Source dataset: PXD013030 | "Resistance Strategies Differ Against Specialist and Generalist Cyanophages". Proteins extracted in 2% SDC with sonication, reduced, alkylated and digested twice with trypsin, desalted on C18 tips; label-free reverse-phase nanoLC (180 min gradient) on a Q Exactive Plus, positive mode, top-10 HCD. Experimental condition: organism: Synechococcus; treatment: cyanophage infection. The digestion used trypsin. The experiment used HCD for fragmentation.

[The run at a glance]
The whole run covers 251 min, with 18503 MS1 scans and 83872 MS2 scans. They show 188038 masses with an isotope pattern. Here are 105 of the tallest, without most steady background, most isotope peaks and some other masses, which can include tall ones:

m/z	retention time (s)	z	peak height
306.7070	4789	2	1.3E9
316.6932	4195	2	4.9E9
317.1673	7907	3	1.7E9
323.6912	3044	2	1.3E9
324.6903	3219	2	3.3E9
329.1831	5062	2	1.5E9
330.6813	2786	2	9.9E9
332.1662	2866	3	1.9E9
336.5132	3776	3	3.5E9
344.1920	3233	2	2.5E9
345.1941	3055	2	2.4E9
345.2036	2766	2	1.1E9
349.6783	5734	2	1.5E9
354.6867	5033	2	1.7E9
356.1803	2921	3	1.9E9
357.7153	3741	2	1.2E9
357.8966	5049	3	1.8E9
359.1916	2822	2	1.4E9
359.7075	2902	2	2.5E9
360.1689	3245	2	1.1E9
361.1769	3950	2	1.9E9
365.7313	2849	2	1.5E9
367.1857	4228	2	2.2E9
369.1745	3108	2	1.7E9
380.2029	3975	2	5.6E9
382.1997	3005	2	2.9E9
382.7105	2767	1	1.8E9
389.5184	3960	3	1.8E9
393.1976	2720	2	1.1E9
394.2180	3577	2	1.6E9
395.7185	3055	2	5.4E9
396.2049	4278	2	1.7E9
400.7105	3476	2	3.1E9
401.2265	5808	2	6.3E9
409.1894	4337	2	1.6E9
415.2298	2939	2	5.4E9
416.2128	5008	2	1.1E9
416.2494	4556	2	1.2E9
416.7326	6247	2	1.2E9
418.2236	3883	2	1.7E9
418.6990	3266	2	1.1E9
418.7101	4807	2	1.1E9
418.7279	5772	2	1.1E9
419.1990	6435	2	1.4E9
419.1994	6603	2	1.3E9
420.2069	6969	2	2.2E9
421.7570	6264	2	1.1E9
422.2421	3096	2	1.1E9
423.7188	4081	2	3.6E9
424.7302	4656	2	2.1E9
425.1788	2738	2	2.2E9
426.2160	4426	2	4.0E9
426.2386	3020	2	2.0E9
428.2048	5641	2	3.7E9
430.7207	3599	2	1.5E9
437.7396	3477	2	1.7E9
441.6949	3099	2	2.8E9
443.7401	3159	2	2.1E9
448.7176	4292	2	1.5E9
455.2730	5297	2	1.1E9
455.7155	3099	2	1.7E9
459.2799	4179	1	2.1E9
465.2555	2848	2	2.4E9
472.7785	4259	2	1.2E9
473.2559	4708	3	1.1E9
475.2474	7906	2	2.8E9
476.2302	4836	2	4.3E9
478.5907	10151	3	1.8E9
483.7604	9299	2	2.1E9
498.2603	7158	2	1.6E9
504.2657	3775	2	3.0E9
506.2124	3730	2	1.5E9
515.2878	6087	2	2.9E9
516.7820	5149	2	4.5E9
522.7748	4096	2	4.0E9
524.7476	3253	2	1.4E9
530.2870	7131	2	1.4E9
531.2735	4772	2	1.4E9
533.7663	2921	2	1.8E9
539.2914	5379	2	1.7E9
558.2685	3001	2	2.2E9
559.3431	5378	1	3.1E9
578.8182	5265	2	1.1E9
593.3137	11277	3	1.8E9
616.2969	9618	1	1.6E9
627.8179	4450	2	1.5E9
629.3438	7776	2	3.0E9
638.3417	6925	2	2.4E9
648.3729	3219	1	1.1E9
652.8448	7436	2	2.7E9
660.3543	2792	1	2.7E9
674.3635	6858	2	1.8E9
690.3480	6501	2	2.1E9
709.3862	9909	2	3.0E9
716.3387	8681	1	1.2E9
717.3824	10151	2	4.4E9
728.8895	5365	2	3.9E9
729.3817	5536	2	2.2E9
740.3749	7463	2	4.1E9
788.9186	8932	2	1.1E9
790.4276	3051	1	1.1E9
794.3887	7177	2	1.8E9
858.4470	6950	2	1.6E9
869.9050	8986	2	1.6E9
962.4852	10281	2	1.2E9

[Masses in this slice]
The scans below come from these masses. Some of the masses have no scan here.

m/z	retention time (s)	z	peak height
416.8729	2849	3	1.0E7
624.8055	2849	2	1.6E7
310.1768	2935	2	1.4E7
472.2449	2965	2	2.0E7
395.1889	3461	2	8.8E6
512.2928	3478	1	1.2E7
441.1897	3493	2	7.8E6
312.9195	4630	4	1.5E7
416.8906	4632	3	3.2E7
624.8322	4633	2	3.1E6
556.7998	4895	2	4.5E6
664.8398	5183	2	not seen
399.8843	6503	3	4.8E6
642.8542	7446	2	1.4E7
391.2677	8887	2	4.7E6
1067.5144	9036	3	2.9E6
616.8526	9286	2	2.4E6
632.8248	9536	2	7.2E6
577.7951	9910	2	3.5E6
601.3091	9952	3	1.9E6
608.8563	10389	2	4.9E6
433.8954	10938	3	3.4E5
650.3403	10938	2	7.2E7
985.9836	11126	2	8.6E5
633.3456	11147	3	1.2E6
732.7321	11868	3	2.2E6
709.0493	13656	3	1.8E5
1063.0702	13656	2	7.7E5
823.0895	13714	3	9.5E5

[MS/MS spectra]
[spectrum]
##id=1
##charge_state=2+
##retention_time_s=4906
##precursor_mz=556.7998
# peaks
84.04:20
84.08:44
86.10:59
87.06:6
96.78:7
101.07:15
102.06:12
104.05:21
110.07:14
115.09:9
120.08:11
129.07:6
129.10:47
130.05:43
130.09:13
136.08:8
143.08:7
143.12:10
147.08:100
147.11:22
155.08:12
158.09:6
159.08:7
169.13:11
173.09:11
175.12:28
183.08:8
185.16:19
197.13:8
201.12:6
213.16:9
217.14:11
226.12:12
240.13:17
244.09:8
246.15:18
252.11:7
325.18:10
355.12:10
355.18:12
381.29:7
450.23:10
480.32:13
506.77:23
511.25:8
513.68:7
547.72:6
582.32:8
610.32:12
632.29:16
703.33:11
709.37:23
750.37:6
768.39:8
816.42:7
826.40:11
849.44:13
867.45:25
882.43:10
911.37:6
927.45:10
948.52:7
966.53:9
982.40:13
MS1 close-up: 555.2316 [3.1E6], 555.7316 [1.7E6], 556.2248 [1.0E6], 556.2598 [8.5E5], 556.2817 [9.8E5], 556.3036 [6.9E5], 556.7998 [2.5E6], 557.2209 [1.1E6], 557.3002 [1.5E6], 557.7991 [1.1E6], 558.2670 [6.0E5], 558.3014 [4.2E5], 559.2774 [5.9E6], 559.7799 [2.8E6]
Candidate sequences: {"EKPQVGEVVQ": "likely, 65%", "another sequence or form": "unlikely, 35%"}
Annotation: {"84.04": "immonium E-H2O", "84.08": "immonium K-NH3", "101.07": "immonium Q", "102.06": "a1", "129.07": "y1-H2O", "130.05": "y1-NH3", "147.08": "y1", "240.13": "b2-H2O", "246.15": "y2", "325.18": "internal PQV", "511.25": "internal PQVGE", "582.32": "b5", "610.32": "internal PQVGEV", "750.37": "b7-H2O", "768.39": "b7", "849.44": "b8-H2O", "867.45": "b8", "948.52": "b9-H2O", "966.53": "b9"}

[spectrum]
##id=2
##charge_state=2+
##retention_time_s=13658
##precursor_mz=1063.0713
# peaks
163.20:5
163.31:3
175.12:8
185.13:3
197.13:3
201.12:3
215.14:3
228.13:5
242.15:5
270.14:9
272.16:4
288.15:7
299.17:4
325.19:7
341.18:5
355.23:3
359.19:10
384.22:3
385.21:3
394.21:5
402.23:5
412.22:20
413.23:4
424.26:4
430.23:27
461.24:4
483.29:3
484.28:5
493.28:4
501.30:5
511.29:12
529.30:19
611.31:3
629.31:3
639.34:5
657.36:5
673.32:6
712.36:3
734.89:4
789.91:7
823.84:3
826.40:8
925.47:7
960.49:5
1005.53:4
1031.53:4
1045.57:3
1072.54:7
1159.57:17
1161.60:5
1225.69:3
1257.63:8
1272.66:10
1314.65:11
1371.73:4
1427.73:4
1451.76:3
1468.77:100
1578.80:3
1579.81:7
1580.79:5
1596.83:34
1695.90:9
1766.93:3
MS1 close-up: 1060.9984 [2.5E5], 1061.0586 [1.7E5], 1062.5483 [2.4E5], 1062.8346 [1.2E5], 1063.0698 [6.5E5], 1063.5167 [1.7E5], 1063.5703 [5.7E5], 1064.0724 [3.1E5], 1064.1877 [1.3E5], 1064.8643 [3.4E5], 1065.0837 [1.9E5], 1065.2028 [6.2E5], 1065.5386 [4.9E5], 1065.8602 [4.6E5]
Candidate sequences: {"SSLAAVQPVLSFVNTTTSFR": "confident, 99%"}
Annotation: {"175.12": "y1", "185.13": "internal LA", "197.13": "internal PV", "201.12": "internal SL", "228.13": "internal VQ", "242.15": "internal AAV", "270.14": "b3-H2O", "272.16": "internal SLA", "288.15": "b3", "299.17": "internal AVQ", "325.19": "internal VQP", "341.18": "b4-H2O", "355.23": "internal LAAV", "359.19": "b4", "402.23": "a5", "412.22": "b5-H2O", "424.26": "internal VQPV", "430.23": "b5", "501.30": "a6", "511.29": "b6-H2O", "529.30": "b6", "611.31": "y5", "639.34": "b7-H2O", "657.36": "b7", "712.36": "y6", "734.89": "y13 2+", "789.91": "y14-H2O 2+", "826.40": "y7", "925.47": "y8", "1072.54": "y9", "1159.57": "y10", "1272.66": "y11", "1371.73": "y12", "1451.76": "y13-NH3", "1468.77": "y13", "1578.80": "y14-H2O", "1579.81": "y14-NH3", "1596.83": "y14", "1695.90": "y15", "1766.93": "y16"}

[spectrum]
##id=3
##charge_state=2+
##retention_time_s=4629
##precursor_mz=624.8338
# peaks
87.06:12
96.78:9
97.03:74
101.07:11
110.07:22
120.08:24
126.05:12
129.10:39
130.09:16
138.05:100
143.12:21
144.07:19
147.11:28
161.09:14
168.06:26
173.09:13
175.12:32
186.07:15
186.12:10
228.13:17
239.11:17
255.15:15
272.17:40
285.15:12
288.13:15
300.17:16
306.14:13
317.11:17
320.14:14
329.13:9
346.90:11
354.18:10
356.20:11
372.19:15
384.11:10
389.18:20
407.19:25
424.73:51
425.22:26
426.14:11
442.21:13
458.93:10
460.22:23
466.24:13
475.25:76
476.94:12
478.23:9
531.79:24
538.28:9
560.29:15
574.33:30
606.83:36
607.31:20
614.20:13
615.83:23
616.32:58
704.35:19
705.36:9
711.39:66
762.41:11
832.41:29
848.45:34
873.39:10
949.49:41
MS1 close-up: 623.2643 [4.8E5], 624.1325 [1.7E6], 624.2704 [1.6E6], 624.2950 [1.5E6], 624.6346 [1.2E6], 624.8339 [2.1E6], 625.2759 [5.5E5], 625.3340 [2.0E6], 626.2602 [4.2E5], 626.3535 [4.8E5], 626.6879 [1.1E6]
Candidate sequences: {"WLTHHNLATR": "confident, 99%"}
Annotation: {"87.06": "immonium N", "110.07": "immonium H", "175.12": "y1", "272.17": "a2", "300.17": "b2", "356.20": "y6 2+", "424.73": "y7 2+", "466.24": "y8-H2O 2+", "475.25": "y8 2+", "531.79": "y9 2+", "538.28": "b4", "574.33": "y5", "616.32": "p-NH3 2+", "711.39": "y6", "848.45": "y7", "949.49": "y8"}

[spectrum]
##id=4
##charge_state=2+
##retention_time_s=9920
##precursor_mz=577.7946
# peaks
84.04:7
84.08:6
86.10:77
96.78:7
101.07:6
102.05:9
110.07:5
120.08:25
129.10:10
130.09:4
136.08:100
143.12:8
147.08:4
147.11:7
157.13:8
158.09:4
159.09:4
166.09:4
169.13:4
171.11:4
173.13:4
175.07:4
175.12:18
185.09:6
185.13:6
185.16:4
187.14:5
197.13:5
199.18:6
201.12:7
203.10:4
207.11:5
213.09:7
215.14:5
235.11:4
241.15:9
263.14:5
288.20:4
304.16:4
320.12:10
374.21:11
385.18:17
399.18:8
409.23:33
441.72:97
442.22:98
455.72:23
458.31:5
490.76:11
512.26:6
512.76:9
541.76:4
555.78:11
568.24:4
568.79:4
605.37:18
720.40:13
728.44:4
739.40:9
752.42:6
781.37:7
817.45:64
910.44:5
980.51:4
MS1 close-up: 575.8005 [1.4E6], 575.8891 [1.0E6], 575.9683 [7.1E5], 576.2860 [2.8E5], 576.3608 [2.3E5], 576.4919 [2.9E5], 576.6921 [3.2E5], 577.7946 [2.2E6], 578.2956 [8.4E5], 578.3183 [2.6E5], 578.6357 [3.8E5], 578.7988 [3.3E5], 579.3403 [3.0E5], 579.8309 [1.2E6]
Candidate sequences: {"SSYPDFAVLR": "confident, 99%"}
Annotation: {"86.10": "immonium L/I", "120.08": "immonium F", "136.08": "immonium Y", "143.12": "internal AV-CO", "147.08": "a2", "158.09": "y1-NH3", "171.11": "internal AV", "175.07": "b2", "175.12": "y1", "185.09": "internal PD-CO", "213.09": "internal PD", "288.20": "y2", "320.12": "b3-H2O", "409.23": "y7 2+", "458.31": "y4", "490.76": "y8 2+", "568.79": "p-H2O 2+", "605.37": "y5", "720.40": "y6", "817.45": "y7", "980.51": "y8"}

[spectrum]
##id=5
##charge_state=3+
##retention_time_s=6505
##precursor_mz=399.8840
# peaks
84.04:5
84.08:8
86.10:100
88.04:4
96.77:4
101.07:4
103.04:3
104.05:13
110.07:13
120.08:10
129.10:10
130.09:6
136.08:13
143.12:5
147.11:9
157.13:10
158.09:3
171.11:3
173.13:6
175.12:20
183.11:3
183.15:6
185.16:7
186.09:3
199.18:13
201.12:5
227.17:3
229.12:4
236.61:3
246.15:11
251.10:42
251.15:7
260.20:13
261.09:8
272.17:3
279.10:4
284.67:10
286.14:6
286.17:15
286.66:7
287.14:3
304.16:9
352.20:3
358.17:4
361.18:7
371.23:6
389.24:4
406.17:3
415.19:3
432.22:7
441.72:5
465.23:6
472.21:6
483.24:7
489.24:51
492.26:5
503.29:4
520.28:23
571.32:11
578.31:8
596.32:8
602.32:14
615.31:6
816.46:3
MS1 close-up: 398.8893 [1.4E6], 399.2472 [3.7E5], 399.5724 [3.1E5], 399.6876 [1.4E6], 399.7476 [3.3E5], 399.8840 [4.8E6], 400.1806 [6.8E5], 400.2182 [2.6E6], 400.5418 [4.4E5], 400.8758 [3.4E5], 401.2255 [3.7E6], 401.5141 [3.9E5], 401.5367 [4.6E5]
Candidate sequences: {"MLHTLLGQER": "confident, 99%"}
Annotation: {"84.04": "immonium E-H2O", "86.10": "immonium L/I", "101.07": "immonium Q", "104.05": "immonium M", "110.07": "immonium H", "143.12": "internal LG-CO", "158.09": "y1-NH3", "171.11": "internal LG", "175.12": "y1", "186.09": "internal GQ", "199.18": "internal LL-CO", "227.17": "internal LL", "236.61": "y4-NH3 2+", "251.15": "internal LH", "287.14": "y2-NH3", "304.16": "y2", "352.20": "internal LHT", "415.19": "y3-NH3", "432.22": "y3", "465.23": "b4-H2O", "472.21": "y4-NH3", "483.24": "b4", "489.24": "y4", "578.31": "b5-H2O", "596.32": "b5", "602.32": "y5", "816.46": "y7"}

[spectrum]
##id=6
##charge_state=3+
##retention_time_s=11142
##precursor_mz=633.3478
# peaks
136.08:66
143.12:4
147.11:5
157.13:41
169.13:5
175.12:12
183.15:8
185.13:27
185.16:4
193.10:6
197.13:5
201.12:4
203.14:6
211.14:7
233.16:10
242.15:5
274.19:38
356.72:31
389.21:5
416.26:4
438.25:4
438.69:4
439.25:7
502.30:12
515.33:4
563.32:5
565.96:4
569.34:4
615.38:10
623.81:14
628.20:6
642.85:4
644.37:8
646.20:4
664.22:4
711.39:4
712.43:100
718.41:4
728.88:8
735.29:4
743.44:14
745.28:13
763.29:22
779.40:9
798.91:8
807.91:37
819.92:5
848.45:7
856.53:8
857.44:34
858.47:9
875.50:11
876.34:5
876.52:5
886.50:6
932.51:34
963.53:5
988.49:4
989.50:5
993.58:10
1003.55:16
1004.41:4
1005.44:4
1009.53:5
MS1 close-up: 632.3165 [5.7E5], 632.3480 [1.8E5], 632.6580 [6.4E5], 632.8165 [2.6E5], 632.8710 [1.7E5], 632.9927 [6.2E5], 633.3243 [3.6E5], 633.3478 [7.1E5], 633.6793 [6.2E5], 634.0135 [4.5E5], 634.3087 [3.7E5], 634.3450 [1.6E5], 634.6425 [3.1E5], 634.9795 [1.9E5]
Candidate sequences: {"AIVGTGDYQHIVEVLQR": "probable, 90%"}
Annotation: {"136.08": "immonium Y", "157.13": "a2", "175.12": "y1", "185.13": "b2", "416.26": "y3", "515.33": "y4", "642.85": "y10 2+", "644.37": "y5", "728.88": "y12 2+", "743.44": "y6", "779.40": "y13 2+", "798.91": "y14-H2O 2+", "807.91": "y14 2+", "848.45": "y15-H2O 2+", "856.53": "y7", "857.44": "y15 2+", "993.58": "y8"}

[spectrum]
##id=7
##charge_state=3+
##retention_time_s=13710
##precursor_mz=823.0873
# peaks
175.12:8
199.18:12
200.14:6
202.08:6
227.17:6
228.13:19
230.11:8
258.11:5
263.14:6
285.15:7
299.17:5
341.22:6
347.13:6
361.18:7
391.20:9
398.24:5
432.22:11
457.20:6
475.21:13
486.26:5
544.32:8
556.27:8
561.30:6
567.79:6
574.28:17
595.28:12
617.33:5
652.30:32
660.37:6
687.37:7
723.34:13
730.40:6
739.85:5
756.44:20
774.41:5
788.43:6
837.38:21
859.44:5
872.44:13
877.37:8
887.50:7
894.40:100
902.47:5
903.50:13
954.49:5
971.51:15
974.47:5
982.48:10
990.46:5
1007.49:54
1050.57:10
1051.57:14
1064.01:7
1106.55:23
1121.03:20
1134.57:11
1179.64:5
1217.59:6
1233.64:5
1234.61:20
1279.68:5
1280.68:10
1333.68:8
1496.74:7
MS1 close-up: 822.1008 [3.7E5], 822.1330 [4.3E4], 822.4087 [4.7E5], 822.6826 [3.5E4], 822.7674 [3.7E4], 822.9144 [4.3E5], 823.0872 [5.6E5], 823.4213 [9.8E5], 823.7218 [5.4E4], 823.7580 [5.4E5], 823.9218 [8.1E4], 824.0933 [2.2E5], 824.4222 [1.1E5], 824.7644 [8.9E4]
Candidate sequences: {"SSTQAVINAVYVQVLGNAGYAGER": "confident, 99%"}
Annotation: {"175.12": "y1", "200.14": "internal IN-CO", "228.13": "internal IN", "230.11": "internal TQ", "258.11": "b3-H2O", "263.14": "internal VY", "285.15": "internal NAV", "299.17": "internal QAV", "341.22": "internal QVL", "361.18": "y3", "391.20": "internal YVQ", "398.24": "internal AVIN", "432.22": "y4", "457.20": "b5-H2O", "475.21": "b5", "556.27": "b6-H2O", "574.28": "b6", "595.28": "y5", "652.30": "y6", "687.37": "b7", "723.34": "y7", "837.38": "y8", "872.44": "b9", "877.37": "y9-NH3", "894.40": "y9", "954.49": "b10-NH3", "971.51": "b10", "990.46": "y10-NH3", "1007.49": "y10", "1106.55": "y11", "1134.57": "b11", "1217.59": "y12-NH3", "1233.64": "b12", "1234.61": "y12", "1333.68": "y13", "1496.74": "y14"}

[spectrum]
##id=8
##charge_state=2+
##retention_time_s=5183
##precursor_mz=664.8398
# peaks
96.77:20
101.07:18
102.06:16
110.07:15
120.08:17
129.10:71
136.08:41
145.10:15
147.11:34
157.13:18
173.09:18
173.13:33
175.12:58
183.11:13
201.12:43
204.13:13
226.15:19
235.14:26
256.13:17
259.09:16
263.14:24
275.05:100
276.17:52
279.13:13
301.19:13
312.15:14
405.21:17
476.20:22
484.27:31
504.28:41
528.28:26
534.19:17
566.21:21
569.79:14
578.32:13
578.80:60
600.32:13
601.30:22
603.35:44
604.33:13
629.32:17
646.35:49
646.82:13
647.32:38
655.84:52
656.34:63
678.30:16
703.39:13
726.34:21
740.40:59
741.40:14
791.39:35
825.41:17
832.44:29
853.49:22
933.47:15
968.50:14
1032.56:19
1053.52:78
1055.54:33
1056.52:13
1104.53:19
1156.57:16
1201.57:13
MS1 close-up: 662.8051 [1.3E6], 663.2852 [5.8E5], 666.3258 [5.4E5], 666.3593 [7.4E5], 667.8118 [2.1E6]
Candidate sequences: {"ATTSDLHVVETR": "confident, 99%"}
Annotation: {"102.06": "immonium E", "110.07": "immonium H", "145.10": "a2", "173.09": "b2", "175.12": "y1", "256.13": "b3-H2O", "276.17": "y2", "405.21": "y3", "476.20": "b5", "504.28": "y4", "528.28": "y9 2+", "569.79": "y10-H2O 2+", "578.80": "y10 2+", "603.35": "y5", "629.32": "y11 2+", "655.84": "p-H2O 2+", "656.34": "p-H2O 2+ isotope", "726.34": "b7", "740.40": "y6", "825.41": "b8", "853.49": "y7", "968.50": "y8", "1053.52": "b10", "1055.54": "y9"}

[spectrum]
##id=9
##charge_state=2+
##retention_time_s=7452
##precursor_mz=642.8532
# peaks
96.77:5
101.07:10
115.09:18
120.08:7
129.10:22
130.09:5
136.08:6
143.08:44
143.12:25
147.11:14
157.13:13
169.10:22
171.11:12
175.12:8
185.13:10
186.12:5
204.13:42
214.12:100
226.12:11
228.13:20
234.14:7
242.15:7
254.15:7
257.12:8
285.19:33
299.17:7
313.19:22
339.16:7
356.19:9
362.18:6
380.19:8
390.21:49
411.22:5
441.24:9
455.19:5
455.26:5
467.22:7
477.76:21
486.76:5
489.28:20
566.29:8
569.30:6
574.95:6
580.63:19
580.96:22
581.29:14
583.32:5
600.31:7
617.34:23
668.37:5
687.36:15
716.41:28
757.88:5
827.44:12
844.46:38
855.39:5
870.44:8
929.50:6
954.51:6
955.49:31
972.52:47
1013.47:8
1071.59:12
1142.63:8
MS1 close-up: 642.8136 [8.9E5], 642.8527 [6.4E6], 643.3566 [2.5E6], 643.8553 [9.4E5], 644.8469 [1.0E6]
Candidate sequences: {"AAAVQQVQVWGK": "confident, 99%"}
Annotation: {"101.07": "immonium Q", "115.09": "a2", "129.10": "y1-H2O", "130.09": "y1-NH3", "143.08": "b2", "143.12": "internal AV-CO", "147.11": "y1", "171.11": "internal AV", "186.12": "a3", "204.13": "y2", "214.12": "b3", "228.13": "internal VQ", "242.15": "internal AAV", "257.12": "internal QQ", "285.19": "a4", "299.17": "internal AVQ", "313.19": "b4", "356.19": "internal VQQ", "390.21": "y3", "441.24": "b5", "455.26": "internal VQQV", "486.76": "y8 2+", "489.28": "y4", "569.30": "b6", "600.31": "y5-NH3", "617.34": "y5", "668.37": "b7", "716.41": "y6", "827.44": "y7-NH3", "844.46": "y7", "955.49": "y8-NH3", "972.52": "y8", "1071.59": "y9", "1142.63": "y10"}

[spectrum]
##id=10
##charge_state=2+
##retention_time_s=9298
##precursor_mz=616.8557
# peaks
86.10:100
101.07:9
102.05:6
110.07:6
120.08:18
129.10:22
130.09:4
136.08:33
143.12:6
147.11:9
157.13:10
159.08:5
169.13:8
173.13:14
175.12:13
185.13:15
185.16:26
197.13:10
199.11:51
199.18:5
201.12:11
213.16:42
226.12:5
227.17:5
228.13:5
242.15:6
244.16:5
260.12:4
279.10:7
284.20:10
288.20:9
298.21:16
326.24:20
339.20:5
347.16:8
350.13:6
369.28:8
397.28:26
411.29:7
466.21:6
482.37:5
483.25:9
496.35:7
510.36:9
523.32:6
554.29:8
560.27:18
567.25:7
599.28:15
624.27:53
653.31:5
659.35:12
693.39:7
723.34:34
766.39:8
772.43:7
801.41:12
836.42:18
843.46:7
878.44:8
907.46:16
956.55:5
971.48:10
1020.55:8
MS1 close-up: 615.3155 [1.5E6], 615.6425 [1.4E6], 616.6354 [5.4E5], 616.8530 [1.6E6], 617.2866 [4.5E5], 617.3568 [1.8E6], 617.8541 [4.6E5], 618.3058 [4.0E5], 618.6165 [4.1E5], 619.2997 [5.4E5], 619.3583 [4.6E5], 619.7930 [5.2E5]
Candidate sequences: {"VLLALVGTGM(+15.99)SR": "confident, 99%"}
Annotation: {"86.10": "immonium L/I", "157.13": "internal LA-CO", "159.08": "internal GT", "175.12": "y1", "185.13": "internal LA", "185.16": "a2", "199.18": "internal LL-CO", "213.16": "b2", "227.17": "internal LL", "284.20": "internal ALV", "298.21": "internal LLA", "326.24": "b3", "369.28": "a4", "397.28": "b4", "411.29": "internal LLAL", "466.21": "y4", "482.37": "a5", "510.36": "b5", "560.27": "y6-CH4SO", "567.25": "y5", "624.27": "y6", "659.35": "y7-CH4SO", "723.34": "y7", "772.43": "y8-CH4SO", "836.42": "y8", "843.46": "y9-CH4SO", "907.46": "y9", "956.55": "y10-CH4SO", "1020.55": "y10"}

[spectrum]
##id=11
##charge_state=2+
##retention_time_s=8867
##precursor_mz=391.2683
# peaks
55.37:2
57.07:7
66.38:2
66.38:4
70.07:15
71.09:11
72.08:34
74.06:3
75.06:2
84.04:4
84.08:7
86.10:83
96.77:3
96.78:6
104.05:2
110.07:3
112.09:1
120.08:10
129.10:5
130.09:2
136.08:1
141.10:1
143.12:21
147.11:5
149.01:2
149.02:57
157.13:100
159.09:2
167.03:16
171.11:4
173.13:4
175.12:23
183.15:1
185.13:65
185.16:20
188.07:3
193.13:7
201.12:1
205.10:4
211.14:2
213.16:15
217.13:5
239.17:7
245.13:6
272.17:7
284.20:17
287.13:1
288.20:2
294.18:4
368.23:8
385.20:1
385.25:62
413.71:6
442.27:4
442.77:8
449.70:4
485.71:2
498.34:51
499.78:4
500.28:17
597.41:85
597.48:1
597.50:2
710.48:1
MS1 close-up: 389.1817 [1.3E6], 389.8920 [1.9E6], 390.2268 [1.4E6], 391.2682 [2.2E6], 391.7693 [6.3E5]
Candidate sequences: {"ALVLPIR": "probable, 90%", "ALVLPLR": "unlikely, 10%"}
Annotation (first sequence): {"70.07": "immonium P", "72.08": "immonium V", "86.10": "immonium L/I", "112.09": "immonium R-NH3", "157.13": "a2", "175.12": "y1", "183.15": "internal LP-CO", "185.13": "b2", "185.16": "internal LV-CO", "211.14": "internal LP", "213.16": "internal LV", "284.20": "b3", "288.20": "y2", "368.23": "y3-NH3", "385.25": "y3", "498.34": "y4", "597.41": "y5"}

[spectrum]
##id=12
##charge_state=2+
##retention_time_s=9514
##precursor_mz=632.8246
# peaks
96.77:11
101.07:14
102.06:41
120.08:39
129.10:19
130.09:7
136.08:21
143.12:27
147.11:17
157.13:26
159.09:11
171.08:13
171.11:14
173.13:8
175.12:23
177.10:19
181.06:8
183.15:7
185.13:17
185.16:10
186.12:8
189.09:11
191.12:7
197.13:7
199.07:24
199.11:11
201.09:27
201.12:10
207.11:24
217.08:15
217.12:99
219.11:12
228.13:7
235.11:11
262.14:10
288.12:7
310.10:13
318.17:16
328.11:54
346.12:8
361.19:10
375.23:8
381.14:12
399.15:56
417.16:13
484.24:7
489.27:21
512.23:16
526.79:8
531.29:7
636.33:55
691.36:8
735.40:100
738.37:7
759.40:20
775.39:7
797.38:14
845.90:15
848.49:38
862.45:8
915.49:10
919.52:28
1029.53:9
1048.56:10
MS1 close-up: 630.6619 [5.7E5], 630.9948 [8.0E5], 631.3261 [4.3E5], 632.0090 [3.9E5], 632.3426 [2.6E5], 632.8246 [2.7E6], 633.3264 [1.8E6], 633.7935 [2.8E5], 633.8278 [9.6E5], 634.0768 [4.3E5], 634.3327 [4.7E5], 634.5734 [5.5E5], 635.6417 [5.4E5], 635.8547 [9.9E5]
Candidate sequences: {"ESEAIVFNLDK": "confident, 99%"}
Annotation: {"102.06": "a1", "120.08": "immonium F", "129.10": "y1-H2O", "130.09": "y1-NH3", "147.11": "y1", "157.13": "internal AI-CO", "185.13": "internal AI", "189.09": "a2", "199.07": "b2-H2O", "201.09": "internal EA", "217.08": "b2", "228.13": "internal NL", "262.14": "y2", "288.12": "internal SEA", "328.11": "b3-H2O", "346.12": "b3", "361.19": "internal VFN", "375.23": "y3", "399.15": "b4-H2O", "417.16": "b4", "489.27": "y4", "512.23": "b5-H2O", "636.33": "y5", "735.40": "y6", "848.49": "y7", "919.52": "y8", "1048.56": "y9"}

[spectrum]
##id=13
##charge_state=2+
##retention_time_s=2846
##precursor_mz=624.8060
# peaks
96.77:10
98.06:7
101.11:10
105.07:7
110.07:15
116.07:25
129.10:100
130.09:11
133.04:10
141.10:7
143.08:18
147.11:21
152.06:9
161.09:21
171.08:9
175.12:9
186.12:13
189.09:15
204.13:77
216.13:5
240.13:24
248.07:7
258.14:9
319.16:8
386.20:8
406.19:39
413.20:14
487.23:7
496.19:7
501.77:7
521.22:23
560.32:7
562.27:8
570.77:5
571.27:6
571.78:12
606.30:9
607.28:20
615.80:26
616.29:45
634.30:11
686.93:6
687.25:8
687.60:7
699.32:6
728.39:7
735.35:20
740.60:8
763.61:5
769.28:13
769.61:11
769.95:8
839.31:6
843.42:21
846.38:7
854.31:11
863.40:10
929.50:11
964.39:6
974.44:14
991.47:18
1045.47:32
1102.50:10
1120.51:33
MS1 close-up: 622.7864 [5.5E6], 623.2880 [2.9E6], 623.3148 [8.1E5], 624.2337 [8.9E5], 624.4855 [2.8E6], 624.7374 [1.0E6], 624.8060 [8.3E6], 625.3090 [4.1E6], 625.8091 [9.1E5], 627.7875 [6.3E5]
Candidate sequences: {"KEQQTIDSDGK": "confident, 99%"}
Annotation: {"101.11": "a1", "129.10": "y1-H2O", "130.09": "y1-NH3", "147.11": "y1", "186.12": "y2-H2O", "204.13": "y2", "240.13": "b2-H2O", "258.14": "b2", "319.16": "y3", "386.20": "b3", "406.19": "y4", "487.23": "y9-H2O 2+", "521.22": "y5", "615.80": "p-H2O 2+", "616.29": "p-NH3 2+", "634.30": "y6", "728.39": "b6", "735.35": "y7", "843.42": "b7", "846.38": "y8-NH3", "863.40": "y8", "974.44": "y9-NH3", "1045.47": "b9", "1102.50": "b10", "1120.51": "y10"}

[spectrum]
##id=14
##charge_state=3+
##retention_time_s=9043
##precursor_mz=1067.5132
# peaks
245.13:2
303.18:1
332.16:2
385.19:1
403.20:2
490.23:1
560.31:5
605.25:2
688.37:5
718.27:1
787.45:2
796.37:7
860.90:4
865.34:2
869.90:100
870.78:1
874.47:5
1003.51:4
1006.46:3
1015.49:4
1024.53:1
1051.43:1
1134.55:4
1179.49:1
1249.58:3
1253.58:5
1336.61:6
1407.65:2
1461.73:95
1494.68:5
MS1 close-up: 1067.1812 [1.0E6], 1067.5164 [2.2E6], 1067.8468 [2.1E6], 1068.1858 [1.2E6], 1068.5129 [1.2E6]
Candidate sequences: not identified

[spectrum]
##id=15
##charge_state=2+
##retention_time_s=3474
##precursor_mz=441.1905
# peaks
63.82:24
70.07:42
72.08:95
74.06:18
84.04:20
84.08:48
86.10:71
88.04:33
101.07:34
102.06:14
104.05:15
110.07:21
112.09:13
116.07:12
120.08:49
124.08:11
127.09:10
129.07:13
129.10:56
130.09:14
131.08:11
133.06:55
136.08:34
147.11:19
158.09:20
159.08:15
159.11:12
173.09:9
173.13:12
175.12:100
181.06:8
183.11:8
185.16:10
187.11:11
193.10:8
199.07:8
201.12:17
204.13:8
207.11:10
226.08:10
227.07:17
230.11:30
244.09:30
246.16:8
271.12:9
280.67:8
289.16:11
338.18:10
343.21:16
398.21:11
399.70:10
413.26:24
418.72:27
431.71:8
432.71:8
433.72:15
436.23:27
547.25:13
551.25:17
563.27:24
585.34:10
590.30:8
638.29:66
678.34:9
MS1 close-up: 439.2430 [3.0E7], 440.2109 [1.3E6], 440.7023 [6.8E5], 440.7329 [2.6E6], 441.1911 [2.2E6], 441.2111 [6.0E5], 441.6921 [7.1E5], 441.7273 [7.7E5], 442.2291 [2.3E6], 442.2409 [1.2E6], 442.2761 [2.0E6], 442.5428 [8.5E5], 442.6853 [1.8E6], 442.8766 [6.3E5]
Candidate sequences: {"DQSDFNR": "confident, 98%"}
Annotation: {"84.04": "immonium Q-NH3", "88.04": "a1", "101.07": "immonium Q", "112.09": "immonium R-NH3", "120.08": "immonium F", "158.09": "y1-NH3", "175.12": "y1", "226.08": "b2-H2O", "227.07": "b2-NH3", "244.09": "b2", "289.16": "y2", "436.23": "y3", "551.25": "y4", "638.29": "y5"}

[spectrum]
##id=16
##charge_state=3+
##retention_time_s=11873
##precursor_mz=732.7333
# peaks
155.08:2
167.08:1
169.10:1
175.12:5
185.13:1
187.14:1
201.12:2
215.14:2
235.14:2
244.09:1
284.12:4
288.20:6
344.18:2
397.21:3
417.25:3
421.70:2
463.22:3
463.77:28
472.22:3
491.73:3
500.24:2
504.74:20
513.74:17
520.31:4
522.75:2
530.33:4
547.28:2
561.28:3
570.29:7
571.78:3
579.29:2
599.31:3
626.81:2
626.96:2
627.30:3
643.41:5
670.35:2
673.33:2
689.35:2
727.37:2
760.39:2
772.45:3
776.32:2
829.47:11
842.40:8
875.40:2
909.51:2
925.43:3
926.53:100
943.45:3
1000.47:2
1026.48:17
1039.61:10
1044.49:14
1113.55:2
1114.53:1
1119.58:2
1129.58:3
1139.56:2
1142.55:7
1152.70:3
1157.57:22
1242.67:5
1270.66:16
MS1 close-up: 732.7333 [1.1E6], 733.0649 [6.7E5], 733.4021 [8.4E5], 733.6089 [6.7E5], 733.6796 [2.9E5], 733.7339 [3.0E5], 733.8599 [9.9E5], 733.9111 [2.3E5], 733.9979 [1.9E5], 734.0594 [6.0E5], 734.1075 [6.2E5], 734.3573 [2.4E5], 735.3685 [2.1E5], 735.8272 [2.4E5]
Candidate sequences: {"VRVEDAGDTTLLPGELIELR": "confident, 99%"}
Annotation: {"155.08": "internal PG", "175.12": "y1", "187.14": "internal TL-CO", "215.14": "internal TL", "244.09": "internal DAG", "284.12": "internal PGE", "288.20": "y2", "397.21": "internal LPGE", "417.25": "y3", "421.70": "b8 2+", "463.22": "b9-H2O 2+", "463.77": "y8 2+", "472.22": "b9 2+", "500.24": "internal RVED", "513.74": "b10-H2O 2+", "520.31": "y9 2+", "522.75": "b10 2+", "530.33": "y4", "570.29": "b11-H2O 2+", "579.29": "b11 2+", "599.31": "b5", "643.41": "y5", "670.35": "b6", "727.37": "b7", "772.45": "y6", "829.47": "y7", "842.40": "b8", "925.43": "b9-H2O", "926.53": "y8", "943.45": "b9", "1026.48": "b10-H2O", "1039.61": "y9", "1044.49": "b10", "1129.58": "a11", "1139.56": "b11-H2O", "1152.70": "y10", "1157.57": "b11", "1242.67": "a12", "1270.66": "b12"}

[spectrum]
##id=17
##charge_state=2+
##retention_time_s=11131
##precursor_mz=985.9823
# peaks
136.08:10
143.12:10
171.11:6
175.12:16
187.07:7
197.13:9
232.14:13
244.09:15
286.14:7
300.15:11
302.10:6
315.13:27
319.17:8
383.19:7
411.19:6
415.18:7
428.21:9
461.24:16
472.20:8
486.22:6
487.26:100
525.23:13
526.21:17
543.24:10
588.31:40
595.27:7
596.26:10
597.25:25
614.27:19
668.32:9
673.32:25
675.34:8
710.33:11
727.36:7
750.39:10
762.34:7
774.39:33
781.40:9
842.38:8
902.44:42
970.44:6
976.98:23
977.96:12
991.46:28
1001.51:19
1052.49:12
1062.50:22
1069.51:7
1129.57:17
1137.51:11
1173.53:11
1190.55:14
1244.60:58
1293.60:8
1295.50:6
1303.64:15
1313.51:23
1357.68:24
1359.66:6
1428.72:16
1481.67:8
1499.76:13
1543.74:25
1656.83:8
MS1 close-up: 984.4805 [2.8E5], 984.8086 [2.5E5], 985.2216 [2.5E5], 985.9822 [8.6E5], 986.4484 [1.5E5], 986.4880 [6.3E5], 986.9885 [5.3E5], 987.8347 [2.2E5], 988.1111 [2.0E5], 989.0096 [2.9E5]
Candidate sequences: {"QDALDAIDQVQWTPASGR": "confident, 99%"}
Annotation: {"175.12": "y1", "187.07": "internal DA", "232.14": "y2", "244.09": "b2", "300.15": "internal DAL", "315.13": "b3", "319.17": "y3", "411.19": "b4-NH3", "415.18": "internal DALD", "428.21": "b4", "487.26": "y5", "525.23": "b5-H2O", "526.21": "b5-NH3", "543.24": "b5", "588.31": "y6", "596.26": "b6-H2O", "597.25": "b6-NH3", "614.27": "b6", "710.33": "b7-NH3", "727.36": "b7", "774.39": "y7", "842.38": "b8", "902.44": "y8", "970.44": "b9", "976.98": "p-H2O 2+", "1001.51": "y9", "1052.49": "b10-NH3", "1069.51": "b10", "1129.57": "y10", "1244.60": "y11", "1357.68": "y12", "1428.72": "y13", "1543.74": "y14", "1656.83": "y15"}

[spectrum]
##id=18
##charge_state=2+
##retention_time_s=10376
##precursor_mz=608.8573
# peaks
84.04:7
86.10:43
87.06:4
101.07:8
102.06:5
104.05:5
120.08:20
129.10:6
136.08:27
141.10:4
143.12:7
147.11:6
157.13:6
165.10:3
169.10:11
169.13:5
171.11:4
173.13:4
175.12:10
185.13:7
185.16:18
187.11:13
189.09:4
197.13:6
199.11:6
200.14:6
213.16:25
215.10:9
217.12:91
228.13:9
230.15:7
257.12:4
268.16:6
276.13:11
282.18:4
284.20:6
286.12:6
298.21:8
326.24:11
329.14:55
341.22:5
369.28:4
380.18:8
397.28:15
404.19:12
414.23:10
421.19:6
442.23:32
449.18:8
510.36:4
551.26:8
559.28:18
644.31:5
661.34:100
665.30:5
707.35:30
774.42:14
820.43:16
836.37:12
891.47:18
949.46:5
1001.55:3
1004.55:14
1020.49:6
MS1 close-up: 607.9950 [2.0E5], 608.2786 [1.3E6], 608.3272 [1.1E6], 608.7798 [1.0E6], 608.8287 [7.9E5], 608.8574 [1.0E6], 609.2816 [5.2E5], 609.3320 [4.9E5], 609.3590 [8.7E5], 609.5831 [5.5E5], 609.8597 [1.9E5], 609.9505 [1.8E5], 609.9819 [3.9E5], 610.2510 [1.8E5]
Relative to scan 10, this peptide measures about 16.00 Da lighter. The peaks in common include that scan's b2, b3, b4, b5 and y1. Shifted by that mass: that scan's y5 to 551.26, y7 to 707.35, y8 to 820.43, y9 to 891.47, y10 to 1004.55.
Candidate sequences: {"VLLALVGTGMSR": "confident, 99%"}
Annotation: {"86.10": "immonium L/I", "104.05": "immonium M", "175.12": "y1", "185.16": "a2", "213.16": "b2", "284.20": "internal ALV", "298.21": "internal LLA", "326.24": "b3", "341.22": "internal ALVG", "369.28": "a4", "397.28": "b4", "510.36": "b5", "551.26": "y5", "707.35": "y7", "820.43": "y8", "891.47": "y9", "1004.55": "y10"}
Probably co-isolated: DVNLIPFAGNR, 2+, precursor 608.33. Ions: b2 215.10, b3 329.14, b4 442.23, y6 661.34, y7 774.42, y9 1001.55

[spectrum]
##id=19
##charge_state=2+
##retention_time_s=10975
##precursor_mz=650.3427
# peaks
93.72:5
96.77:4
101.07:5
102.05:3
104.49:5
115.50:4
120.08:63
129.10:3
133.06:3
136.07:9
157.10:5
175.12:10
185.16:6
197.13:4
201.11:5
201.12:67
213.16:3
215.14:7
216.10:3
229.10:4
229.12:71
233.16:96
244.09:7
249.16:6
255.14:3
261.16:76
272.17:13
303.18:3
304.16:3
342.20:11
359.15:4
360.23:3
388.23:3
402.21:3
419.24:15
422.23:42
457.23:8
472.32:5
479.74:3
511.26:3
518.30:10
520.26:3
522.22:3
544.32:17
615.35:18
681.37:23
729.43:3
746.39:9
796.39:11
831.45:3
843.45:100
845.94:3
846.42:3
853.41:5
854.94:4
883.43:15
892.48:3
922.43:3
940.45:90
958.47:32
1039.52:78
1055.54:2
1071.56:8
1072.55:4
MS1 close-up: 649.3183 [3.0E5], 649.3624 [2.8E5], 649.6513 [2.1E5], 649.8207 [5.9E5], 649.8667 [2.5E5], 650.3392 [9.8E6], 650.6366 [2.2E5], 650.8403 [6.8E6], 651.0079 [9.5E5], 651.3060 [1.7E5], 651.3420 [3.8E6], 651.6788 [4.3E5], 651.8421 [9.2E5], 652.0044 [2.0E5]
Candidate sequences: {"DLLDPMAGALQR": "probable, 90%"}
Annotation: {"101.07": "immonium Q", "175.12": "y1", "201.12": "a2", "229.12": "b2", "303.18": "y2", "342.20": "b3", "422.23": "y8 2+", "457.23": "b4", "479.74": "y9 2+", "544.32": "y5", "615.35": "y6", "746.39": "y7", "843.45": "y8", "958.47": "y9", "1071.56": "y10"}

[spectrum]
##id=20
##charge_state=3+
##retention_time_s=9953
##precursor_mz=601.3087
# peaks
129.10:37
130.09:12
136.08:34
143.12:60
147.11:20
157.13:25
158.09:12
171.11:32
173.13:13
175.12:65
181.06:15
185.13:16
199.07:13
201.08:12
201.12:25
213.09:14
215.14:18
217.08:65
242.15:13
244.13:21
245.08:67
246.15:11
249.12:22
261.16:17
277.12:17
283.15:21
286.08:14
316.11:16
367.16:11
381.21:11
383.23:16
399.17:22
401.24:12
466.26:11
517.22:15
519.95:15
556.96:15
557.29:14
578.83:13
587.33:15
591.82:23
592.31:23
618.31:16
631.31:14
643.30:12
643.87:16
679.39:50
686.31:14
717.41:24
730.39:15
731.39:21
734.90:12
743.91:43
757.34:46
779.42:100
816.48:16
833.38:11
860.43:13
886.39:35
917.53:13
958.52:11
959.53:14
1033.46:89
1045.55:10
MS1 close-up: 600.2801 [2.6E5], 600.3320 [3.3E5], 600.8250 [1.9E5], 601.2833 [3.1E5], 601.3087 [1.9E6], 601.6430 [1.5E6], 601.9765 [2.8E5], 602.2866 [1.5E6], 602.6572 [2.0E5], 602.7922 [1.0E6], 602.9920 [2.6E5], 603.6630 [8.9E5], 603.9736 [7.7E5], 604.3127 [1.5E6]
Candidate sequences: {"DEAEALKK(+57.02)EIEEVGGK": "probable, 85%", "another sequence or form": "unlikely, 15%"}
Annotation: {"129.10": "y1-H2O", "130.09": "y1-NH3", "147.11": "y1", "217.08": "a2", "244.13": "y3-NH3", "245.08": "b2", "261.16": "y3", "316.11": "b3", "519.95": "y14 3+", "557.29": "internal K(+57.02)EIE", "587.33": "y10 2+", "618.31": "y6", "643.87": "y11 2+", "679.39": "y12 2+", "731.39": "y7", "734.90": "y13-H2O 2+", "743.91": "y13 2+", "779.42": "y14 2+", "860.43": "y8", "1045.55": "y9"}

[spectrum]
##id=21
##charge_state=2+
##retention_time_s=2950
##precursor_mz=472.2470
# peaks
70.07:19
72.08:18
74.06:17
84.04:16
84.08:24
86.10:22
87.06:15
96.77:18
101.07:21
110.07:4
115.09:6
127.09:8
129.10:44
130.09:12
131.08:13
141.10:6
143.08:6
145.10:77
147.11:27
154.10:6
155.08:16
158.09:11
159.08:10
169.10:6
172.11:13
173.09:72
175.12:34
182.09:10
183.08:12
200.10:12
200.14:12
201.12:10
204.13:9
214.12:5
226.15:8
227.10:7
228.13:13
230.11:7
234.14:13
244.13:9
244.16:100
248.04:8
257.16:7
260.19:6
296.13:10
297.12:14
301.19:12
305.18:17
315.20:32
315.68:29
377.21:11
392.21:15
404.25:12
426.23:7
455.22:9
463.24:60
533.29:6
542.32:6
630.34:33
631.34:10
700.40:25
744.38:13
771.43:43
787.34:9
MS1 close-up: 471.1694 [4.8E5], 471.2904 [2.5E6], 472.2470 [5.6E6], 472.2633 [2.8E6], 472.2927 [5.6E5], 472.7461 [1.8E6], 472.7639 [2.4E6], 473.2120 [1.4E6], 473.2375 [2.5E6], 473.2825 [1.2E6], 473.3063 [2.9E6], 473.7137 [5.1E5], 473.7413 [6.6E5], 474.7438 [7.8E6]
Candidate sequences: {"QANPEVASK": "confident, 99%"}
Annotation: {"70.07": "immonium P", "72.08": "immonium V", "84.04": "immonium E-H2O", "84.08": "immonium K-NH3", "87.06": "immonium N", "101.07": "a1", "129.10": "y1-H2O", "130.09": "y1-NH3", "147.11": "y1", "172.11": "a2", "182.09": "b2-H2O", "183.08": "b2-NH3", "200.10": "b2", "234.14": "y2", "296.13": "b3-H2O", "297.12": "b3-NH3", "305.18": "y3", "315.68": "y6 2+", "404.25": "y4", "463.24": "p-H2O 2+", "533.29": "y5", "630.34": "y6", "744.38": "y7"}

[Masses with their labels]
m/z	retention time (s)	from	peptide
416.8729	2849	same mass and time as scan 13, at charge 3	KEQQTIDSDGK
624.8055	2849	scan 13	KEQQTIDSDGK
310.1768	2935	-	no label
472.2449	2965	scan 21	QANPEVASK
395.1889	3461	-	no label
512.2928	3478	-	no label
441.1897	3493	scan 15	DQSDFNR
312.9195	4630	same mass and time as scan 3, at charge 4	WLTHHNLATR
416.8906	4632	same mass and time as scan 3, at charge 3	WLTHHNLATR
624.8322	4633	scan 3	WLTHHNLATR
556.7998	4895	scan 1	EKPQVGEVVQ (uncertain)
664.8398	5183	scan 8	ATTSDLHVVETR
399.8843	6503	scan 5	MLHTLLGQER
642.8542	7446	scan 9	AAAVQQVQVWGK
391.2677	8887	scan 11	ALVLPIR
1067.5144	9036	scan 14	no label
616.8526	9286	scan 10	VLLALVGTGM(+15.99)SR
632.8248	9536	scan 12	ESEAIVFNLDK
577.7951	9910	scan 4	SSYPDFAVLR
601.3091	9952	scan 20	DEAEALKK(+57.02)EIEEVGGK
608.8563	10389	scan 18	VLLALVGTGMSR
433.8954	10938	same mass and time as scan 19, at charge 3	DLLDPMAGALQR
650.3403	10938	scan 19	DLLDPMAGALQR
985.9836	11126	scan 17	QDALDAIDQVQWTPASGR
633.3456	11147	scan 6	AIVGTGDYQHIVEVLQR
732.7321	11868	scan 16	VRVEDAGDTTLLPGELIELR
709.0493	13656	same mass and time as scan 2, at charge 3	SSLAAVQPVLSFVNTTTSFR
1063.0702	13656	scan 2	SSLAAVQPVLSFVNTTTSFR
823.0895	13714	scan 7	SSTQAVINAVYVQVLGNAGYAGER